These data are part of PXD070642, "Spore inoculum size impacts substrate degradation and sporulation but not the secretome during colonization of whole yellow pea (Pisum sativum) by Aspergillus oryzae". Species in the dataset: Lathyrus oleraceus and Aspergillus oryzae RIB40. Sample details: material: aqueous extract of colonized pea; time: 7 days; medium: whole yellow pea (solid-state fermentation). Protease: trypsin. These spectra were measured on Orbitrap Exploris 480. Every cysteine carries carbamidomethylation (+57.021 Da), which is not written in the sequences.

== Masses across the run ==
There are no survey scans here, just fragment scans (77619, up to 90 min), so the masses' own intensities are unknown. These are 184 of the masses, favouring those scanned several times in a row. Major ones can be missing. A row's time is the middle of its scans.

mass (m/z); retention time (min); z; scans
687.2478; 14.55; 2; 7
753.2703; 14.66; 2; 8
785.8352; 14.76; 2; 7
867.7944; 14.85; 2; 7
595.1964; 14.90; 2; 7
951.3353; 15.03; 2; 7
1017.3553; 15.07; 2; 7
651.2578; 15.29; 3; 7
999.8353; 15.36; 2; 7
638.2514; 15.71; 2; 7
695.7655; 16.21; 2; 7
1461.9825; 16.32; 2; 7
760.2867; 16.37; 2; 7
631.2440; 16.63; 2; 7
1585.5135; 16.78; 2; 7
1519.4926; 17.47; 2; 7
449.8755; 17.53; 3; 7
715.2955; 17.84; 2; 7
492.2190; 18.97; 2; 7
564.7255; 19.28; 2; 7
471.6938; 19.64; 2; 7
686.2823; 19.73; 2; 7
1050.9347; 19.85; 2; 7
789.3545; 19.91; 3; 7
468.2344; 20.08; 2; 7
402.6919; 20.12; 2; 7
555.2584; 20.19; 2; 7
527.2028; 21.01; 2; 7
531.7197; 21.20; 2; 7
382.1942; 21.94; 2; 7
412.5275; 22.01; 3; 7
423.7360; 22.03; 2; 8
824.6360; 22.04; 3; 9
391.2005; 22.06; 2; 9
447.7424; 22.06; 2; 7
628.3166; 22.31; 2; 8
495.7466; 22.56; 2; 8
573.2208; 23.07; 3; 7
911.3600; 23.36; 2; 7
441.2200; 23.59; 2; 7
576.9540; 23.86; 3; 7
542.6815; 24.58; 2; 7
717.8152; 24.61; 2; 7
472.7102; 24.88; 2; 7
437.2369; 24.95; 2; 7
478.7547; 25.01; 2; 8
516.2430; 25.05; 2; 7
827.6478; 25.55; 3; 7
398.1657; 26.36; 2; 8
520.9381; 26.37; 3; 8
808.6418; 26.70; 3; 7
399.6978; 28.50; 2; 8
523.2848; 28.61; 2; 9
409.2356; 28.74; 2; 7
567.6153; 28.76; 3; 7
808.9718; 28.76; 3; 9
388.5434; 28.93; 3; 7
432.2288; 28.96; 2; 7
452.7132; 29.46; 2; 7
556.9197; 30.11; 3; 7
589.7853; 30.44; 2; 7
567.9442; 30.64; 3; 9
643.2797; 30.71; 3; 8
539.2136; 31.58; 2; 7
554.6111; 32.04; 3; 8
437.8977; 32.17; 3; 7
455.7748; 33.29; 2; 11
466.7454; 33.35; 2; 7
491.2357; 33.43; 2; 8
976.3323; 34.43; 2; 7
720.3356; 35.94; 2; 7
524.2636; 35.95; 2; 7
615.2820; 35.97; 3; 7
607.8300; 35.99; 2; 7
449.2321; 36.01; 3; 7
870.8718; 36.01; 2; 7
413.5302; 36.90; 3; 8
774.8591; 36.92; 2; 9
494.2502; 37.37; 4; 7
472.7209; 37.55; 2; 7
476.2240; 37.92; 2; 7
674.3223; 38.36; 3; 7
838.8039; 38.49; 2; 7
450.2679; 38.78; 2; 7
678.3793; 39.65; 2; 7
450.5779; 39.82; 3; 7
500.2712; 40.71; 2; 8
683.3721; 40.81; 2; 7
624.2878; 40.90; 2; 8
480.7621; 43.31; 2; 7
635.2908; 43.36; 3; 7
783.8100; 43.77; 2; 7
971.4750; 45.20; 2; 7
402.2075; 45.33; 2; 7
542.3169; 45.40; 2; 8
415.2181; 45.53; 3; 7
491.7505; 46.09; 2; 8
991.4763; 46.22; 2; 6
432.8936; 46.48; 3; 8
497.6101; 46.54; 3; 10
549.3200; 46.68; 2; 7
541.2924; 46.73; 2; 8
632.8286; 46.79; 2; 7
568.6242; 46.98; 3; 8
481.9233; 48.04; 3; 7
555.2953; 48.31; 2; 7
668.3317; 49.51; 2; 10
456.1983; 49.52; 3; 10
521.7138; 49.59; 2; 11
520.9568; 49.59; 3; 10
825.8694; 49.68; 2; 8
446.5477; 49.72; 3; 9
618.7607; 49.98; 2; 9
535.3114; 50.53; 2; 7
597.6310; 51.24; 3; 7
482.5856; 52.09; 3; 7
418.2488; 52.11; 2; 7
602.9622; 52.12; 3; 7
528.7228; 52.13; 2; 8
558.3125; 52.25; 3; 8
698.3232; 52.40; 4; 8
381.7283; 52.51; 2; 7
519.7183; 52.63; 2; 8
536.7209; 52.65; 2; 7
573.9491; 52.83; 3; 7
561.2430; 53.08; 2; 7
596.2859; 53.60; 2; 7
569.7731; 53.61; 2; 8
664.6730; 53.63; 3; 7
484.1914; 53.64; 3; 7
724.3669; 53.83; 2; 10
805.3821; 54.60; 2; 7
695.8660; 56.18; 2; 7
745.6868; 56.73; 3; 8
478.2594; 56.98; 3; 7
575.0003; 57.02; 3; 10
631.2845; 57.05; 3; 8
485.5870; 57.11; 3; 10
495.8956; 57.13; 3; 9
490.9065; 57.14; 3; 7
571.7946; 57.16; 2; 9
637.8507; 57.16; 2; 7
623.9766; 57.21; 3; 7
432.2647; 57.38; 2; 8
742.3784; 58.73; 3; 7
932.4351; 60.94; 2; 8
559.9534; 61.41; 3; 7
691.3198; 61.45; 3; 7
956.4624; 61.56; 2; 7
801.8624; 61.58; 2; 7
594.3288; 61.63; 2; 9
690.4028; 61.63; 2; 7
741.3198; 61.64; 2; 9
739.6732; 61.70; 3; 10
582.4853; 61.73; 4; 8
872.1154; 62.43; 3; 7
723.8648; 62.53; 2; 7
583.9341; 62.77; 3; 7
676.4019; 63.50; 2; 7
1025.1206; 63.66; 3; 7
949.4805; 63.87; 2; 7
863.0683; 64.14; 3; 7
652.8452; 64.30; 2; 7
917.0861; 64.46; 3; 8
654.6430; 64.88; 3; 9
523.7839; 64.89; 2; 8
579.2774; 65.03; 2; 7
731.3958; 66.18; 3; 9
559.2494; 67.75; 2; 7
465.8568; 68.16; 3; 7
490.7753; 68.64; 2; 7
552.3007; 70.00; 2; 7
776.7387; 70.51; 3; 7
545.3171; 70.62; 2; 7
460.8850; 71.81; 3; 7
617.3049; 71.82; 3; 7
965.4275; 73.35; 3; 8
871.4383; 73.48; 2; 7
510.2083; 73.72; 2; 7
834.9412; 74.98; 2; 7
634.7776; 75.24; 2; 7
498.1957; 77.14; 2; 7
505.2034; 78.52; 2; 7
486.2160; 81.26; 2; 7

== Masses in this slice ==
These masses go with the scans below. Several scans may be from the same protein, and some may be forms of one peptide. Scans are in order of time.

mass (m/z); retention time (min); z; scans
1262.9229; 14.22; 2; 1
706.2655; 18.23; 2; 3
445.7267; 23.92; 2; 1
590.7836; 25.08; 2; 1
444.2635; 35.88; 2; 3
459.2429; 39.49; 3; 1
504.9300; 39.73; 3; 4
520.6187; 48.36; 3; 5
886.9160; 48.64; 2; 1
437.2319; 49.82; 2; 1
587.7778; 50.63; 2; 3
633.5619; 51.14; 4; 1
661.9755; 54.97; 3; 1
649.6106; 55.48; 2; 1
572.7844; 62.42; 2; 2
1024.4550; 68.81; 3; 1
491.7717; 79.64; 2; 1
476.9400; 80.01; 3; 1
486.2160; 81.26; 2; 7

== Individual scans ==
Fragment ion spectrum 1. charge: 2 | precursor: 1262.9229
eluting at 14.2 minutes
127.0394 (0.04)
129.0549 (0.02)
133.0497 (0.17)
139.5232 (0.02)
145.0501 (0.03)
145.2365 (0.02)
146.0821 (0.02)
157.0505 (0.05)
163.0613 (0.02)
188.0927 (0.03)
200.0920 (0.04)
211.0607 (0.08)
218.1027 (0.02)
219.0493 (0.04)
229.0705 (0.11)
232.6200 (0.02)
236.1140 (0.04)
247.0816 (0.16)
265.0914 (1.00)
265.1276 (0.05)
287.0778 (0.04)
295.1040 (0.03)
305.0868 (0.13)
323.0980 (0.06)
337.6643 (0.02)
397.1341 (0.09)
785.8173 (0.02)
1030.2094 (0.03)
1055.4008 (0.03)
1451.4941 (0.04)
Candidates, best first: unassigned

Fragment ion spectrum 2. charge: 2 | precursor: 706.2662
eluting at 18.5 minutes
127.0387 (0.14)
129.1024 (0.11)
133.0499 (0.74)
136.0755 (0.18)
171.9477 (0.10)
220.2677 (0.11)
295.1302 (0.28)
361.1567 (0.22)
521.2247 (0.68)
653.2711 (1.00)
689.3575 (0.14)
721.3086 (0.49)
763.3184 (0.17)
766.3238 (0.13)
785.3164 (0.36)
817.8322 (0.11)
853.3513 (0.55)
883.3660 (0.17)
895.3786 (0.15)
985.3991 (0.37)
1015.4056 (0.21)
Candidates, best first: no confident match

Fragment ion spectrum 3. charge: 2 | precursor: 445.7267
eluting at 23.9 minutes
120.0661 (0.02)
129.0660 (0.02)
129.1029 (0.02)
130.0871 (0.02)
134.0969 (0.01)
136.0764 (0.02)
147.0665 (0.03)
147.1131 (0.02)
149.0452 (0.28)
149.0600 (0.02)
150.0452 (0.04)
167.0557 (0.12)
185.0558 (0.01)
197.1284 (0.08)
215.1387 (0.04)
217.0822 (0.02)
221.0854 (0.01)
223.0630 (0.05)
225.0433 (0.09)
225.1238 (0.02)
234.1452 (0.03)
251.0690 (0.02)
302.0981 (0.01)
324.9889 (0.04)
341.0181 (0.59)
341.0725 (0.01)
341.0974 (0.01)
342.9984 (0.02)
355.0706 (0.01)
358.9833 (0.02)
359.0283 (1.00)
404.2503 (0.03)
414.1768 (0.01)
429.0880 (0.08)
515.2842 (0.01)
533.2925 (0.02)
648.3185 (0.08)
Candidates, best first:
  EIDEGLSK: 90%
Source protein: Phosphotransferase (AO090120000109, Q2U6T0)
Explained peaks:
648.3185 → y6
215.1387 → a2
404.2503 → y4
234.1452 → y2
129.1029 → y1-H2O
130.0871 → y1-NH3
225.1238 → b2-H2O
147.1131 → y1
533.2925 → y5
515.2842 → y5-H2O

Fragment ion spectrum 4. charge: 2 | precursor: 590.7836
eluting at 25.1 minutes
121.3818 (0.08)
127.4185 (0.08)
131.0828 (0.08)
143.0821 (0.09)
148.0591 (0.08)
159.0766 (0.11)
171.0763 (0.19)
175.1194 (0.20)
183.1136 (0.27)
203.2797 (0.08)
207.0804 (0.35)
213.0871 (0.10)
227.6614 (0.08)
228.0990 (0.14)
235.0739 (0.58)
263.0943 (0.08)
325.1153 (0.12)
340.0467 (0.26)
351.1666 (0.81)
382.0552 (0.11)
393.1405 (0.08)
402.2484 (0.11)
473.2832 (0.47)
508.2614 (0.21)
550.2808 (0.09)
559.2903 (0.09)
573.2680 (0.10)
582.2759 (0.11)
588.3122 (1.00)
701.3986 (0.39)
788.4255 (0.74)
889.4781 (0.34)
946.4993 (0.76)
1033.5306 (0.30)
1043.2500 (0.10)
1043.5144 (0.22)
Candidates, best first:
  M[Oxidation]SGTSIDAQVR: 99%
Source protein: Formate dehydrogenase (AO090010000579, Q2TWF6)
Explained peaks:
588.3122 → y5
946.4993 → y9
788.4255 → y7
235.0739 → b2
473.2832 → y4
701.3986 → y6
207.0804 → a2
889.4781 → y8
1033.5306 → y10
508.2614 → y10-H2O++
175.1194 → y1
171.0763 → b2-CH4SO
228.0990 → b3-CH4SO
582.2759 → prec-NH3++
402.2484 → y3
159.0766 → int. GT
393.1405 → b4
131.0828 → int. GT-CO

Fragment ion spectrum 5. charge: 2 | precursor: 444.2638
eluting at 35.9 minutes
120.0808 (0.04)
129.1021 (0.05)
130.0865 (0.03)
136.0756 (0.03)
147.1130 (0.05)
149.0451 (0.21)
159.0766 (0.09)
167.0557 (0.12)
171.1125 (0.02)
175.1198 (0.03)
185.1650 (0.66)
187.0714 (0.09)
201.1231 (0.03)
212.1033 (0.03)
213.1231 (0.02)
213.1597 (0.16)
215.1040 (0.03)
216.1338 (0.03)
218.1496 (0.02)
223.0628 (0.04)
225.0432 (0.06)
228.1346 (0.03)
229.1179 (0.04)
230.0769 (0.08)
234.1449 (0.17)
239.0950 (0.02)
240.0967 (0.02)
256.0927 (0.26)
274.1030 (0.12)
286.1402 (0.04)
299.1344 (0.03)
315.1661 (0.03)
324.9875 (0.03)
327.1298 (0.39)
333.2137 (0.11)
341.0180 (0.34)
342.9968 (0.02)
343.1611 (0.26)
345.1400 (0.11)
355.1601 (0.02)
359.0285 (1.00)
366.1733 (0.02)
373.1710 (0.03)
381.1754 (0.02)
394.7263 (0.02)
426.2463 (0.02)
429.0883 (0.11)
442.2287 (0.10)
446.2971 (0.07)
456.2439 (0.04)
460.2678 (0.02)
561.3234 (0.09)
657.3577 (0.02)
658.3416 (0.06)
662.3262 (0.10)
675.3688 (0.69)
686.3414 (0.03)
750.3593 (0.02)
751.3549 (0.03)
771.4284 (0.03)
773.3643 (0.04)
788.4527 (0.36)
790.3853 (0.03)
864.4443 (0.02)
Candidates, best first:
  LVNDSLVK: 60%
  VLNDSLVK: 10%
  another sequence or form: 30%
Source protein: Uncharacterized protein (KIW84_053831, A0A9D5AHB9, Pisum sativum), if the peptide is right
Explained peaks (top candidate):
675.3688 → y6
185.1650 → a2
213.1597 → b2
442.2287 → b4
561.3234 → y5
446.2971 → y4
658.3416 → y6-NH3
147.1130 → y1
129.1021 → y1-H2O
130.0865 → y1-NH3
657.3577 → y6-H2O

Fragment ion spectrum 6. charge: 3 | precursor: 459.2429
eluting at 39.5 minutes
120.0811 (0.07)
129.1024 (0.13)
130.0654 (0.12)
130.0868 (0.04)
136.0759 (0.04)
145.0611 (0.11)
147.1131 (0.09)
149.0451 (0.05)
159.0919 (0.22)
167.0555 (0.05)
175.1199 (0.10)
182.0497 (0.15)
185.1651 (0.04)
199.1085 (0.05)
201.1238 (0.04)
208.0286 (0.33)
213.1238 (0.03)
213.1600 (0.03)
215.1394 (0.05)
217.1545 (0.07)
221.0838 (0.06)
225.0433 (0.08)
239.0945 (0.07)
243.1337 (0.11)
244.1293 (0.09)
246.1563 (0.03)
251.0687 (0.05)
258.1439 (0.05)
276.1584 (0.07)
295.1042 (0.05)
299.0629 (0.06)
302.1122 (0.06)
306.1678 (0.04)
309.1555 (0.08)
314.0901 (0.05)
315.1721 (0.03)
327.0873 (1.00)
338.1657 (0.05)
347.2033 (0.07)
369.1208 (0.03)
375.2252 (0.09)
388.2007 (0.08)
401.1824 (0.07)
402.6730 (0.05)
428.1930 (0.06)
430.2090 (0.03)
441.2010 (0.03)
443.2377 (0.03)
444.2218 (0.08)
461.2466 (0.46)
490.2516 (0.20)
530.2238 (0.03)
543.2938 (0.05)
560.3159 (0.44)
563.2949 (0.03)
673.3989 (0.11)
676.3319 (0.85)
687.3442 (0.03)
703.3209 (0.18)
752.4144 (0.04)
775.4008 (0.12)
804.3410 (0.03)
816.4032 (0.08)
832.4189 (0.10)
Candidates, best first:
  M[Oxidation]KPGSWLVNTAR: 95%
Source protein: Formate dehydrogenase (AO090010000579, Q2TWF6)
Explained peaks:
461.2466 → y4
560.3159 → y5
159.0919 → imm. W
703.3209 → b6
673.3989 → y6
175.1199 → y1
816.4032 → b7
444.2218 → y4-NH3
347.2033 → y3
428.1930 → int. PGSW
543.2938 → y5-NH3
443.2377 → y4-H2O
246.1563 → y2
430.2090 → b4
Likely interfering peptide: SGVWDVEK [z=2] - b2 145.0611, y1 147.1131, b3 244.1293, y3 375.2252, y4 490.2516, y5 676.3319, y6 775.4008, y7 832.4189

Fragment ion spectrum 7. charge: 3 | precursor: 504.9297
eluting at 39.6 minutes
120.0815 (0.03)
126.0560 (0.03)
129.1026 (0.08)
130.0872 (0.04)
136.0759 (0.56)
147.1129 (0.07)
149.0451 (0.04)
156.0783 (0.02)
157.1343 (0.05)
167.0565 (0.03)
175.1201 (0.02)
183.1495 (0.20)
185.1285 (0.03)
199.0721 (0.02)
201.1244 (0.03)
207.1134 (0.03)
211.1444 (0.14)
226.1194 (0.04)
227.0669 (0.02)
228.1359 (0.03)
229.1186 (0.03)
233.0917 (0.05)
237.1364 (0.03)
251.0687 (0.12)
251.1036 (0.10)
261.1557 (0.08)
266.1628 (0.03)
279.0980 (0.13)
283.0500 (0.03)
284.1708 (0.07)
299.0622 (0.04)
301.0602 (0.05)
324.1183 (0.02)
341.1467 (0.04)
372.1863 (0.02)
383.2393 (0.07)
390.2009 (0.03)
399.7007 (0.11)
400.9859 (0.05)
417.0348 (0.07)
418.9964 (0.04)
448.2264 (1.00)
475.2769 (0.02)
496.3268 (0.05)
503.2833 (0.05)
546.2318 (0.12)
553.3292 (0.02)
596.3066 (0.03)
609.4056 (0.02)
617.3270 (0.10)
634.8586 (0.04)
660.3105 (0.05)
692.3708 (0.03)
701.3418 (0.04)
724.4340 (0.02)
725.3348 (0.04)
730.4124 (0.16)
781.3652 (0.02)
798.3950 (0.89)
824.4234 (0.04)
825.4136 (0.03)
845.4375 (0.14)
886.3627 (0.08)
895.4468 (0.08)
Candidates, best first:
  EDYRPQDLIVHK: 99%
Source protein: Formate dehydrogenase (AO090010000579, Q2TWF6)
Explained peaks:
136.0759 → imm. Y
546.2318 → b4-H2O
129.1026 → y1-H2O
886.3627 → b7-H2O
284.1708 → y2
147.1129 → y1
383.2393 → y3
496.3268 → y4
634.8586 → y10++
130.0872 → y1-NH3
341.1467 → int. PQD
266.1628 → y2-H2O
692.3708 → y11++
724.4340 → y6
609.4056 → y5
227.0669 → b2-H2O
553.3292 → y9++
475.2769 → y8++
Likely interfering peptide: YDLNLENK [z=2] - y2 261.1557, b2 279.0980, y3 390.2009, y4 503.2833, y5 617.3270, y6 730.4124, y7 845.4375

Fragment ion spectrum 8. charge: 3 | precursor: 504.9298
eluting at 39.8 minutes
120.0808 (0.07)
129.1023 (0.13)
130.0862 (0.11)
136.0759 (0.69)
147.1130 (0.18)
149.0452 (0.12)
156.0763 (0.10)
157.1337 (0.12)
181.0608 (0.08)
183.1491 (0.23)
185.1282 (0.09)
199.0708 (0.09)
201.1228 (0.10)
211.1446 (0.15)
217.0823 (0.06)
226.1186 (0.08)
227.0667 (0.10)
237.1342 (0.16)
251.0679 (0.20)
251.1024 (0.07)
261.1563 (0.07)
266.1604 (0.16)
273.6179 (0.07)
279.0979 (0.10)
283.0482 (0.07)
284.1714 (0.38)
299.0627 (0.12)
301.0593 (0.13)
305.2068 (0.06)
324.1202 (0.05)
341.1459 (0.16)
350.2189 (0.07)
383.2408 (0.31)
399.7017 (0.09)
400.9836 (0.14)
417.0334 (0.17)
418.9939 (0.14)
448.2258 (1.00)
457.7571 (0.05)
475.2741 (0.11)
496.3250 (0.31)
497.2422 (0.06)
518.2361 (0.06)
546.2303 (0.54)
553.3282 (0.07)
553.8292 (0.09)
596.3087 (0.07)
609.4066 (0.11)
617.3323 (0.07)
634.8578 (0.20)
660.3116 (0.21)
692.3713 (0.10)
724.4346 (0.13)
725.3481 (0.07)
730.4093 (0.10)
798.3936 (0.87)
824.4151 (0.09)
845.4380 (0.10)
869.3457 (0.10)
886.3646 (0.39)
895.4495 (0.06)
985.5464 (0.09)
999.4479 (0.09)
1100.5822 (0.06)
The same precursor as scan 7 and at about the same time. Shared peaks include that scan's y3, y4, y5, y6, y8++, y9++, y10++ and y11++.
Candidates, best first:
  EDYRPQDLIVHK: 99%
Source protein: Formate dehydrogenase (AO090010000579, Q2TWF6)
Explained peaks:
136.0759 → imm. Y
546.2303 → b4-H2O
886.3646 → b7-H2O
284.1714 → y2
383.2408 → y3
496.3250 → y4
634.8578 → y10++
147.1130 → y1
341.1459 → int. PQD
266.1604 → y2-H2O
724.4346 → y6
129.1023 → y1-H2O
609.4066 → y5
130.0862 → y1-NH3
475.2741 → y8++
692.3713 → y11++
227.0667 → b2-H2O
999.4479 → b8-H2O
553.8292 → y9++ iso1
350.2189 → int. IVH
553.3282 → y9++
273.6179 → b4-H2O++
305.2068 → y5++
497.2422 → int. RPQD
217.0823 → a2

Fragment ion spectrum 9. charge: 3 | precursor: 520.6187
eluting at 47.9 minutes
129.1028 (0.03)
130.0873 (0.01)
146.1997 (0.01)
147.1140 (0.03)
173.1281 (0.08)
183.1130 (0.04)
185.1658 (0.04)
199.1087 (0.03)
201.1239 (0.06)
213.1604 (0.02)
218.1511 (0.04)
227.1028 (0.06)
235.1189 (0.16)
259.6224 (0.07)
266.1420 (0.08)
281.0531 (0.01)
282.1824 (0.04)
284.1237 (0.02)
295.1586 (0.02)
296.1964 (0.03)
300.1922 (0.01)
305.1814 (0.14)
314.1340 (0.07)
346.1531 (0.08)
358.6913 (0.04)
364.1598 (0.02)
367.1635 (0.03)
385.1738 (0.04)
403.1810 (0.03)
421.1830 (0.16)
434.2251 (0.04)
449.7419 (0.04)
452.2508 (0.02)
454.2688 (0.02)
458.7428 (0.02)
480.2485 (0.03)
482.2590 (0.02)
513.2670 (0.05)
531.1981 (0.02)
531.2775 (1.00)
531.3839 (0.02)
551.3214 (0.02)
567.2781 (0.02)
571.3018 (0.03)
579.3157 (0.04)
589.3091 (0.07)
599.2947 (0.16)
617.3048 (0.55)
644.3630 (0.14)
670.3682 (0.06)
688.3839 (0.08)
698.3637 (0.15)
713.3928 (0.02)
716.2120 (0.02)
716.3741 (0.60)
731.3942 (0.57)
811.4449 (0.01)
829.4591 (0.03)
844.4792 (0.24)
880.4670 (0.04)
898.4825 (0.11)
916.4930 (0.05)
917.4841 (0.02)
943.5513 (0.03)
Candidates, best first:
  KVLAATMNSLASPEK: 90%
Source protein: DUF3527 domain protein (KIW84_034353, A0A9D4Y3S3, Pisum sativum)
Explained peaks:
531.2775 → y5
716.3741 → y14++
731.3942 → y7
698.3637 → b14-H2O++
644.3630 → y6
898.4825 → b9-H2O
266.1420 → y5++
173.1281 → int. SL-CO
314.1340 → int. SPE
201.1239 → int. SL
227.1028 → int. PE
916.4930 → b9
513.2670 → y5-H2O
185.1658 → int. VL-CO
385.1738 → int. ASPE
183.1130 → int. SL-H2O
449.7419 → b9-H2O++
129.1028 → y1-H2O
147.1140 → y1
199.1087 → int. PE-CO
829.4591 → b8
213.1604 → int. VL
811.4449 → b8-H2O
130.0873 → y1-NH3

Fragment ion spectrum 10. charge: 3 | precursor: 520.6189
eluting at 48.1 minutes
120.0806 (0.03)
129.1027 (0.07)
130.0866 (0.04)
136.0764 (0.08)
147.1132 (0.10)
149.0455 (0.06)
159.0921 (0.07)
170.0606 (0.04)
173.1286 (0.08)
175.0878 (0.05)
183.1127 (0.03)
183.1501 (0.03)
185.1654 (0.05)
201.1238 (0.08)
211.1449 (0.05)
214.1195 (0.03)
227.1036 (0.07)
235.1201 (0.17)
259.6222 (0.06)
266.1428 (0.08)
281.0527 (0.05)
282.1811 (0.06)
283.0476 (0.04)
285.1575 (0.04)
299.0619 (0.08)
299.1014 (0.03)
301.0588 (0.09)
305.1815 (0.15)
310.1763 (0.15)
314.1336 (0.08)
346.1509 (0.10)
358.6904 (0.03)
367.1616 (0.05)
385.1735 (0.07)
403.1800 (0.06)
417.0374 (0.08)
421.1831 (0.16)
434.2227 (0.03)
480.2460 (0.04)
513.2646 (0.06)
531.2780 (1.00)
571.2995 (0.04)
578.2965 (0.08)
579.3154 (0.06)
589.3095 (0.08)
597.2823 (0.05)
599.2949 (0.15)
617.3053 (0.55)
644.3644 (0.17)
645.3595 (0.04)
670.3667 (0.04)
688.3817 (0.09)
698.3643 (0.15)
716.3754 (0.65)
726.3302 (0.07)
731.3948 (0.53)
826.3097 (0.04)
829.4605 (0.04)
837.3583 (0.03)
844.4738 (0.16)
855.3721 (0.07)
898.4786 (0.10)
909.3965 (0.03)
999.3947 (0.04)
The same precursor as scan 9 and at about the same time. Shared peaks include scan 9's b8, y1, y5, y5++, y6, y7 and y14++.
Candidates, best first:
  KVLAATMNSLASPEK: 90%
Source protein: DUF3527 domain protein (KIW84_034353, A0A9D4Y3S3, Pisum sativum)
Explained peaks:
531.2780 → y5
716.3754 → y14++
731.3948 → y7
644.3644 → y6
698.3643 → b14-H2O++
898.4786 → b9-H2O
147.1132 → y1
173.1286 → int. SL-CO
314.1336 → int. SPE
266.1428 → y5++
201.1238 → int. SL
385.1735 → int. ASPE
129.1027 → y1-H2O
227.1036 → int. PE
513.2646 → y5-H2O
211.1449 → b2-NH3
130.0866 → y1-NH3
829.4605 → b8
183.1127 → int. SL-H2O

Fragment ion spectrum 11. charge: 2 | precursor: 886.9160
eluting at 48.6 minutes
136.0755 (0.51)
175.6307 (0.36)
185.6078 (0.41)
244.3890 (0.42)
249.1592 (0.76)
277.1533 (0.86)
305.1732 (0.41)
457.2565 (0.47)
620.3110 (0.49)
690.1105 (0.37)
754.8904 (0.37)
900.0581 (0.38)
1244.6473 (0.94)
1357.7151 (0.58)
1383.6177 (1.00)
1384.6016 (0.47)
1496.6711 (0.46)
Candidates, best first:
  YLLNQNEDYYANRP: 85%
  another sequence or form: 15%
Source protein: DNA, SC003 (AO090003000530, Q2UL66)
Explained peaks:
277.1533 → b2
249.1592 → a2
136.0755 → imm. Y
620.3110 → y5
457.2565 → y4
1496.6711 → y12

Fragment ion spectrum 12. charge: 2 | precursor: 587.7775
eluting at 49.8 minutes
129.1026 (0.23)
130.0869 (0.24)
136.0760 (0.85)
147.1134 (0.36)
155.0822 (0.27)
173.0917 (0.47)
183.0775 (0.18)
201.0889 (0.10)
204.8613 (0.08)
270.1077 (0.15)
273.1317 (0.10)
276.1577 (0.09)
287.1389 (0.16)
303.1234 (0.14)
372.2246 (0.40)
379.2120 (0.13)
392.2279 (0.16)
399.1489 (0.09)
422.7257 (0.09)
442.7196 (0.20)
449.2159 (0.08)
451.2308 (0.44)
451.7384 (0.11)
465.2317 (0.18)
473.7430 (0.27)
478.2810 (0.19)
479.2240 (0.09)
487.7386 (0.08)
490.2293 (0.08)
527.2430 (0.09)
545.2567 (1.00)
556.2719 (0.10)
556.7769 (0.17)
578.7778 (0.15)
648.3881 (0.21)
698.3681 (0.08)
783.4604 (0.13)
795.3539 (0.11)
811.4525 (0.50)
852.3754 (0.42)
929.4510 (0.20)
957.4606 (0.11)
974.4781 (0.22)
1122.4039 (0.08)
Candidates, best first: unknown
A peptide near this m/z would explain some peaks: AGIHVIGYVGSYPGDEK [z=3] - y1 147.1134, y2 276.1577, b4 379.2120, b5 478.2810, y5 545.2567, y7 795.3539, y8 852.3754

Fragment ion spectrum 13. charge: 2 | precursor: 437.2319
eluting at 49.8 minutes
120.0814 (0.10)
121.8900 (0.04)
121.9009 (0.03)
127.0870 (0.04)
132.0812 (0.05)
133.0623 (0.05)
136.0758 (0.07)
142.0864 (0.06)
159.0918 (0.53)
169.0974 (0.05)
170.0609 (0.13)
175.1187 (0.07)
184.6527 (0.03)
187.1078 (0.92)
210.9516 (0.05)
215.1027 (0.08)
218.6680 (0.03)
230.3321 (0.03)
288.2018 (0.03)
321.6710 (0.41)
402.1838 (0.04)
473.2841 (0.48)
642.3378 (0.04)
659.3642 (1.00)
Candidates, best first:
  DVWGQLR: 55%
  another sequence or form: 45%
Source protein: DNA, SC003 (AO090003000530, Q2UL66), if the peptide is right
Explained peaks:
659.3642 → y5
187.1078 → a2
159.0918 → imm. W
473.2841 → y4
321.6710 → y5-NH3++
215.1027 → b2
175.1187 → y1
642.3378 → y5-NH3
288.2018 → y2

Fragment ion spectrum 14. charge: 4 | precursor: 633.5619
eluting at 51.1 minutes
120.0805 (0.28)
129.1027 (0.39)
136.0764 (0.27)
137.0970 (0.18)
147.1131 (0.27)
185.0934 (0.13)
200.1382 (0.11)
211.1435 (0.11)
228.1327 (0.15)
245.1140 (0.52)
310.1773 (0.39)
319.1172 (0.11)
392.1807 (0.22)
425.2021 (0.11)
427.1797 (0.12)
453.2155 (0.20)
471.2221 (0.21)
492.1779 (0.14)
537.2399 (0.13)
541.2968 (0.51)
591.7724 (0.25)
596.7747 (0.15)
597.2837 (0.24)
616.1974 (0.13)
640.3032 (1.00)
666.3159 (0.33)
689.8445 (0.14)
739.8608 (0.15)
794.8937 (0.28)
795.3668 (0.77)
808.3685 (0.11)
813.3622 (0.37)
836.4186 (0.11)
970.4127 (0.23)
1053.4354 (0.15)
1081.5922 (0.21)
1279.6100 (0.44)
Candidates, best first:
  EEKPEAEIQVVPHDSFVTADYK: 90%
Source protein: Uncharacterized protein (KIW84_056032, A0A9D4X1Z9, Pisum sativum)
Explained peaks:
640.3032 → y11++
795.3668 → b7-H2O
1279.6100 → y11
129.1027 → y1-H2O
310.1773 → y2
813.3622 → b7
666.3159 → b6-H2O
794.8937 → y14-NH3++
120.0805 → imm. F
147.1131 → y1
136.0764 → imm. Y
591.7724 → y10++
597.2837 → y5
228.1327 → int. QV
689.8445 → y12++
185.0934 → b3-H2O++
427.1797 → int. PEAE
425.2021 → y3
200.1382 → int. QV-CO

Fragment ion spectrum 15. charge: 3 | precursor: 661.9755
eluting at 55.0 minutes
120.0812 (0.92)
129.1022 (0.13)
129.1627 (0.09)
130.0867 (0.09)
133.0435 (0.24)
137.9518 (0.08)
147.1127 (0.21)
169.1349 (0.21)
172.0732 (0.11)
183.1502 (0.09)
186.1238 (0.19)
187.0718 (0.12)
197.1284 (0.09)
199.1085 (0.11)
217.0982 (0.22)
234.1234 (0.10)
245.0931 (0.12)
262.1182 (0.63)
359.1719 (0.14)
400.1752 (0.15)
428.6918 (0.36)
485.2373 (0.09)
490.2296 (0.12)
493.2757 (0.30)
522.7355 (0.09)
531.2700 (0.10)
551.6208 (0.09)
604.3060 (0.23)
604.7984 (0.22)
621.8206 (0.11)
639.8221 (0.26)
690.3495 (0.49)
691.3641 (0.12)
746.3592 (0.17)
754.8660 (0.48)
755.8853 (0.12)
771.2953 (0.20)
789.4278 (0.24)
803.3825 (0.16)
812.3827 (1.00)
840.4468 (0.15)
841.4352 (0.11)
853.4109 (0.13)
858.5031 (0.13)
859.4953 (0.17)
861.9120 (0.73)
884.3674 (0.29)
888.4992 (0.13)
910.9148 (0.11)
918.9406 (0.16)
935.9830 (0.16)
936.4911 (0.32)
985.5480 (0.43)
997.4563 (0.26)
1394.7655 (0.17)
Candidates, best first: no reliable match

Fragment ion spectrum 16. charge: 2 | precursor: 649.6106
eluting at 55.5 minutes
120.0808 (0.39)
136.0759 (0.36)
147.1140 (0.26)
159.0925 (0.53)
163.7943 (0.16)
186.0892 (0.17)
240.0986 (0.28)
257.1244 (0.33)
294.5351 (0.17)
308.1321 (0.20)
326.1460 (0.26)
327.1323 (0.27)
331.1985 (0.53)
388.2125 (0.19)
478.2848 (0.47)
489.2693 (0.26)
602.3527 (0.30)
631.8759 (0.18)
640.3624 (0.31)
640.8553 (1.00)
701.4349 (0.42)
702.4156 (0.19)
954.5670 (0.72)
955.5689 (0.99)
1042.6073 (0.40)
Candidates, best first: not identified

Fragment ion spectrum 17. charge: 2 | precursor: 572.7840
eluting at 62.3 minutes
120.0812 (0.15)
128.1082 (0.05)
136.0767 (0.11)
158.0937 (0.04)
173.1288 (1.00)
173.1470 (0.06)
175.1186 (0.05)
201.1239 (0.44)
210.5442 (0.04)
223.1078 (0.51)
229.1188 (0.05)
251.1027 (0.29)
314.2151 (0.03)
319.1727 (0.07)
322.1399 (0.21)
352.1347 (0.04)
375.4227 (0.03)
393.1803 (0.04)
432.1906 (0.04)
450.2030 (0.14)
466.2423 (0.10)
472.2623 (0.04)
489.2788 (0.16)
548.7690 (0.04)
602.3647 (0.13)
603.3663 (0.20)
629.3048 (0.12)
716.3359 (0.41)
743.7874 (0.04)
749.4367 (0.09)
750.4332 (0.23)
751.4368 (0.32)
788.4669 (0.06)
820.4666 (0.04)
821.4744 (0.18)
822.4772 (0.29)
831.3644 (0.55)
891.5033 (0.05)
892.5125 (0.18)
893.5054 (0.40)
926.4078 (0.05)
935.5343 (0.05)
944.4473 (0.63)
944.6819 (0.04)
Candidates, best first:
  SILDSYFSGR: 99%
Source protein: Formate dehydrogenase (AO090010000579, Q2TWF6)
Explained peaks:
173.1288 → a2
944.4473 → y8
831.3644 → y7
223.1078 → int. SY-CO
201.1239 → b2
716.3359 → y6
251.1027 → int. SY
120.0812 → imm. F
629.3048 → y5
136.0767 → imm. Y
466.2423 → y4
319.1727 → y3
175.1186 → y1
229.1188 → int. LD
158.0937 → y1-NH3

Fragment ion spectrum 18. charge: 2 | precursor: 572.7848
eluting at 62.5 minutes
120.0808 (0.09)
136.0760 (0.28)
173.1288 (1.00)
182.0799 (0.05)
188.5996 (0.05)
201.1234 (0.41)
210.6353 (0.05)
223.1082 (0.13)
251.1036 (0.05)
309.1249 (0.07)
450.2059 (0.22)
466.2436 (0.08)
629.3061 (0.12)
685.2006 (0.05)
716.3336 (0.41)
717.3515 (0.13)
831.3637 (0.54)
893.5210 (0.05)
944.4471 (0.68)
The same precursor as scan 17 and at about the same time. Recurring here: scan 17's b2, y4, y5, y6, y7 and y8.
Candidates, best first:
  SILDSYFSGR: 99%
Source protein: Formate dehydrogenase (AO090010000579, Q2TWF6)
Explained peaks:
173.1288 → a2
944.4471 → y8
831.3637 → y7
716.3336 → y6
201.1234 → b2
136.0760 → imm. Y
223.1082 → int. SY-CO
629.3061 → y5
120.0808 → imm. F
466.2436 → y4
251.1036 → int. SY

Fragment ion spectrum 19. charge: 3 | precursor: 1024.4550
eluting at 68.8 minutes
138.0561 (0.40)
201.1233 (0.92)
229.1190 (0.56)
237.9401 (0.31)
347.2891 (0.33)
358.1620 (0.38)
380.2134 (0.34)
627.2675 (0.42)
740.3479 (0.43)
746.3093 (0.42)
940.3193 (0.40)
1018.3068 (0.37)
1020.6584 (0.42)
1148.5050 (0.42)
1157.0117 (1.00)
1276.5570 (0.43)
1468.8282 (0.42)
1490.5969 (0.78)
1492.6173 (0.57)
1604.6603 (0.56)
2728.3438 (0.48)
Candidates, best first:
  DLEEGTLPTFSYINPECCTIDSM[Oxidation]HPK at M+1: 55%
  another sequence or form: 45%
Source protein: DNA, SC003 (AO090003000530, Q2UL66), if the peptide is right
Explained peaks:
1157.0117 → y19++
201.1233 → a2
1490.5969 → y12
1604.6603 → y13
229.1190 → b2
740.3479 → b7-H2O
1148.5050 → y19-NH3++
627.2675 → b6-H2O
358.1620 → b3

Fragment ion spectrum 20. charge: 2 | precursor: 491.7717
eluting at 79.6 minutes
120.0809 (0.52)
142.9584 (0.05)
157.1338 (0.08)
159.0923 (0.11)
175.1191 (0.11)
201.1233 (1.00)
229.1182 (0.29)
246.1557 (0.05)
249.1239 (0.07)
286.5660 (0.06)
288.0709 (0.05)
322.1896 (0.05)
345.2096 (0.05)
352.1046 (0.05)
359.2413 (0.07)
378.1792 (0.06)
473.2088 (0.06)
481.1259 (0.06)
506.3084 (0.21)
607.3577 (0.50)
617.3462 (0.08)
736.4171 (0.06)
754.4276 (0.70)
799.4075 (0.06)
Candidates, best first:
  DLFTFLAR: 99%
Source protein: Phosphotransferase (AO090120000109, Q2U6T0)
Explained peaks:
201.1233 → a2
754.4276 → y6
120.0809 → imm. F
607.3577 → y5
229.1182 → b2
506.3084 → y4
175.1191 → y1
359.2413 → y3
249.1239 → int. FT
736.4171 → y6-H2O
246.1557 → y2

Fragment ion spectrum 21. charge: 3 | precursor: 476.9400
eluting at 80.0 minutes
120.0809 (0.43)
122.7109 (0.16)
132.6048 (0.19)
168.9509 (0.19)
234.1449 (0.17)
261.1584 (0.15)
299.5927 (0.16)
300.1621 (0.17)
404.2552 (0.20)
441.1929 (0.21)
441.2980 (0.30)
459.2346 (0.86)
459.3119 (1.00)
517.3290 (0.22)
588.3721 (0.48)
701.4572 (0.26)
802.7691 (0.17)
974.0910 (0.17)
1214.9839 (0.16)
Candidates, best first:
  DGSGVGAALIALVASK: 90%
Source protein: Phosphotransferase (AO090120000109, Q2U6T0)
Explained peaks:
588.3721 → y6
701.4572 → y7
404.2552 → y4
234.1449 → y2

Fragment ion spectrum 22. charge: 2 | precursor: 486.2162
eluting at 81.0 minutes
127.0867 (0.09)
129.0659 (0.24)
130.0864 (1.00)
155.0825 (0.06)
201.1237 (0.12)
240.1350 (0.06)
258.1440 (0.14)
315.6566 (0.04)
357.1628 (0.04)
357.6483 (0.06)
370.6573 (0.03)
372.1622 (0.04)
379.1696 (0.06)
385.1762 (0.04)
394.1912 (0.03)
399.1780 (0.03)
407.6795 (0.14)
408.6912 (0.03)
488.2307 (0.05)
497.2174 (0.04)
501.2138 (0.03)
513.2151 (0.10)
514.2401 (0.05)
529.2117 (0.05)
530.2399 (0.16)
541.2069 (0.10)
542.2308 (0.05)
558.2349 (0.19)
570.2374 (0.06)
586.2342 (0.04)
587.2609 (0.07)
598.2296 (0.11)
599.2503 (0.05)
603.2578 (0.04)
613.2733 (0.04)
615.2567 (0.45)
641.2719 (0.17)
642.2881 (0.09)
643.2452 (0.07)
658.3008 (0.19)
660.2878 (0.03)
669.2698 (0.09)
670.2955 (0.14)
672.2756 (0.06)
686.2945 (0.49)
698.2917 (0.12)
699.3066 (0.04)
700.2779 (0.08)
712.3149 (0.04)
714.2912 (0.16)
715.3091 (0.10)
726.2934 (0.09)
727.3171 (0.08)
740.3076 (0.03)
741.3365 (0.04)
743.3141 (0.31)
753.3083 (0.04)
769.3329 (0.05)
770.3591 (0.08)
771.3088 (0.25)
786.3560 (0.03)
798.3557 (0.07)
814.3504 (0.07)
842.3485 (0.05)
Candidates, best first:
  LSGDCYTR: 85%
  another sequence or form: 15%
Source protein: DNA, SC010 (AO090010000104, Q2TXK8)
Explained peaks:
771.3088 → y6
714.2912 → y5
258.1440 → b3
201.1237 → b2
357.6483 → y5++
240.1350 → b3-H2O
599.2503 → y4
753.3083 → y6-H2O

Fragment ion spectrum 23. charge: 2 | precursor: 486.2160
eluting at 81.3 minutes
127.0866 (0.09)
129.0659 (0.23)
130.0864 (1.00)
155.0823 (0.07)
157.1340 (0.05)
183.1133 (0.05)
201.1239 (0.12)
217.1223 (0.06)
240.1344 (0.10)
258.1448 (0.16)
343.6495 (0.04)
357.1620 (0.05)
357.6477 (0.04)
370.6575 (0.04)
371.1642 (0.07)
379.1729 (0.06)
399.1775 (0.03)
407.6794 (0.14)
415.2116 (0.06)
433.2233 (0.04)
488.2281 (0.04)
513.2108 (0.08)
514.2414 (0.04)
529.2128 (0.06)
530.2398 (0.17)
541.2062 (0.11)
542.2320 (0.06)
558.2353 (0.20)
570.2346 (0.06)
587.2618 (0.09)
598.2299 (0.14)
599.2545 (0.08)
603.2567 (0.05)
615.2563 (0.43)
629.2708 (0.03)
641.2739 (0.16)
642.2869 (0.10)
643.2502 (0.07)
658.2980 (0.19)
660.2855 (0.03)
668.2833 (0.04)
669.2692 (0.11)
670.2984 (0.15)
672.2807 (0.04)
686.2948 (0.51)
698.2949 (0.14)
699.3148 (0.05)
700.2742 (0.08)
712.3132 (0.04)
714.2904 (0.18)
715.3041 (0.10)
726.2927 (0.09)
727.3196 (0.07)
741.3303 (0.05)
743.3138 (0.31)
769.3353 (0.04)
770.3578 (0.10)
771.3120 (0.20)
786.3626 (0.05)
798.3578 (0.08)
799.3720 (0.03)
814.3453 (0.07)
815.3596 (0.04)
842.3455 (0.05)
The same precursor as scan 22 and at about the same time. The peaks in common include that scan's b2, b3, y4, y5, y5++ and y6.
Candidates, best first:
  LSGDCYTR: 90%
Source protein: DNA, SC010 (AO090010000104, Q2TXK8)
Explained peaks:
771.3120 → y6
714.2904 → y5
258.1448 → b3
201.1239 → b2
240.1344 → b3-H2O
599.2545 → y4
183.1133 → b2-H2O
357.6477 → y5++

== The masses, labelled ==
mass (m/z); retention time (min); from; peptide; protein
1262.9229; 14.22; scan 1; not assigned; -
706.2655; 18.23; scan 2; not assigned; -
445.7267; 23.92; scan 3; EIDEGLSK; Phosphotransferase (Q2U6T0)
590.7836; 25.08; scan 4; M[Oxidation]SGTSIDAQVR; Formate dehydrogenase (Q2TWF6)
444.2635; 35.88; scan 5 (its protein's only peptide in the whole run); LVNDSLVK (uncertain); Uncharacterized protein (A0A9D5AHB9), if the peptide is right (rests on one peptide)
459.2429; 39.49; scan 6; M[Oxidation]KPGSWLVNTAR; Formate dehydrogenase (Q2TWF6)
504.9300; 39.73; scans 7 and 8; EDYRPQDLIVHK; Formate dehydrogenase (Q2TWF6)
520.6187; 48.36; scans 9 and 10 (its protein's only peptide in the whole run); KVLAATMNSLASPEK; DUF3527 domain protein (A0A9D4Y3S3) (rests on one peptide)
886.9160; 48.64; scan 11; YLLNQNEDYYANRP; DNA, SC003 (Q2UL66)
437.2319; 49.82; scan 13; DVWGQLR (uncertain); DNA, SC003 (Q2UL66), if the peptide is right
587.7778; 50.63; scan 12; not assigned; -
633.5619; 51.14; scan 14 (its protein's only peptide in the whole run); EEKPEAEIQVVPHDSFVTADYK; Uncharacterized protein (A0A9D4X1Z9) (rests on one peptide)
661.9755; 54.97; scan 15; not assigned; -
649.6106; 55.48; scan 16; not assigned; -
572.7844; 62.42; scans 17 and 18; SILDSYFSGR; Formate dehydrogenase (Q2TWF6)
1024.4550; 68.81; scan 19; DLEEGTLPTFSYINPECCTIDSM[Oxidation]HPK at M+1 (uncertain); DNA, SC003 (Q2UL66), if the peptide is right
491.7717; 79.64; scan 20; DLFTFLAR; Phosphotransferase (Q2U6T0)
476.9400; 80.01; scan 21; DGSGVGAALIALVASK; Phosphotransferase (Q2U6T0)
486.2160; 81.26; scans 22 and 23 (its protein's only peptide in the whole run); LSGDCYTR; DNA, SC010 (Q2TXK8) (rests on one peptide)

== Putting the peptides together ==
- Scans 3, 20 and 21: 3 peptides of Phosphotransferase (AO090120000109, Q2U6T0). These scans cover residues 33-40, 108-115 and 470-485 of its 493 residues.
- Scans 4, 6, 7, 8, 17 and 18: 4 peptides of Formate dehydrogenase (AO090010000579, Q2TWF6). These scans cover residues 278-289, 343-353 and 360-381 of its 393 residues.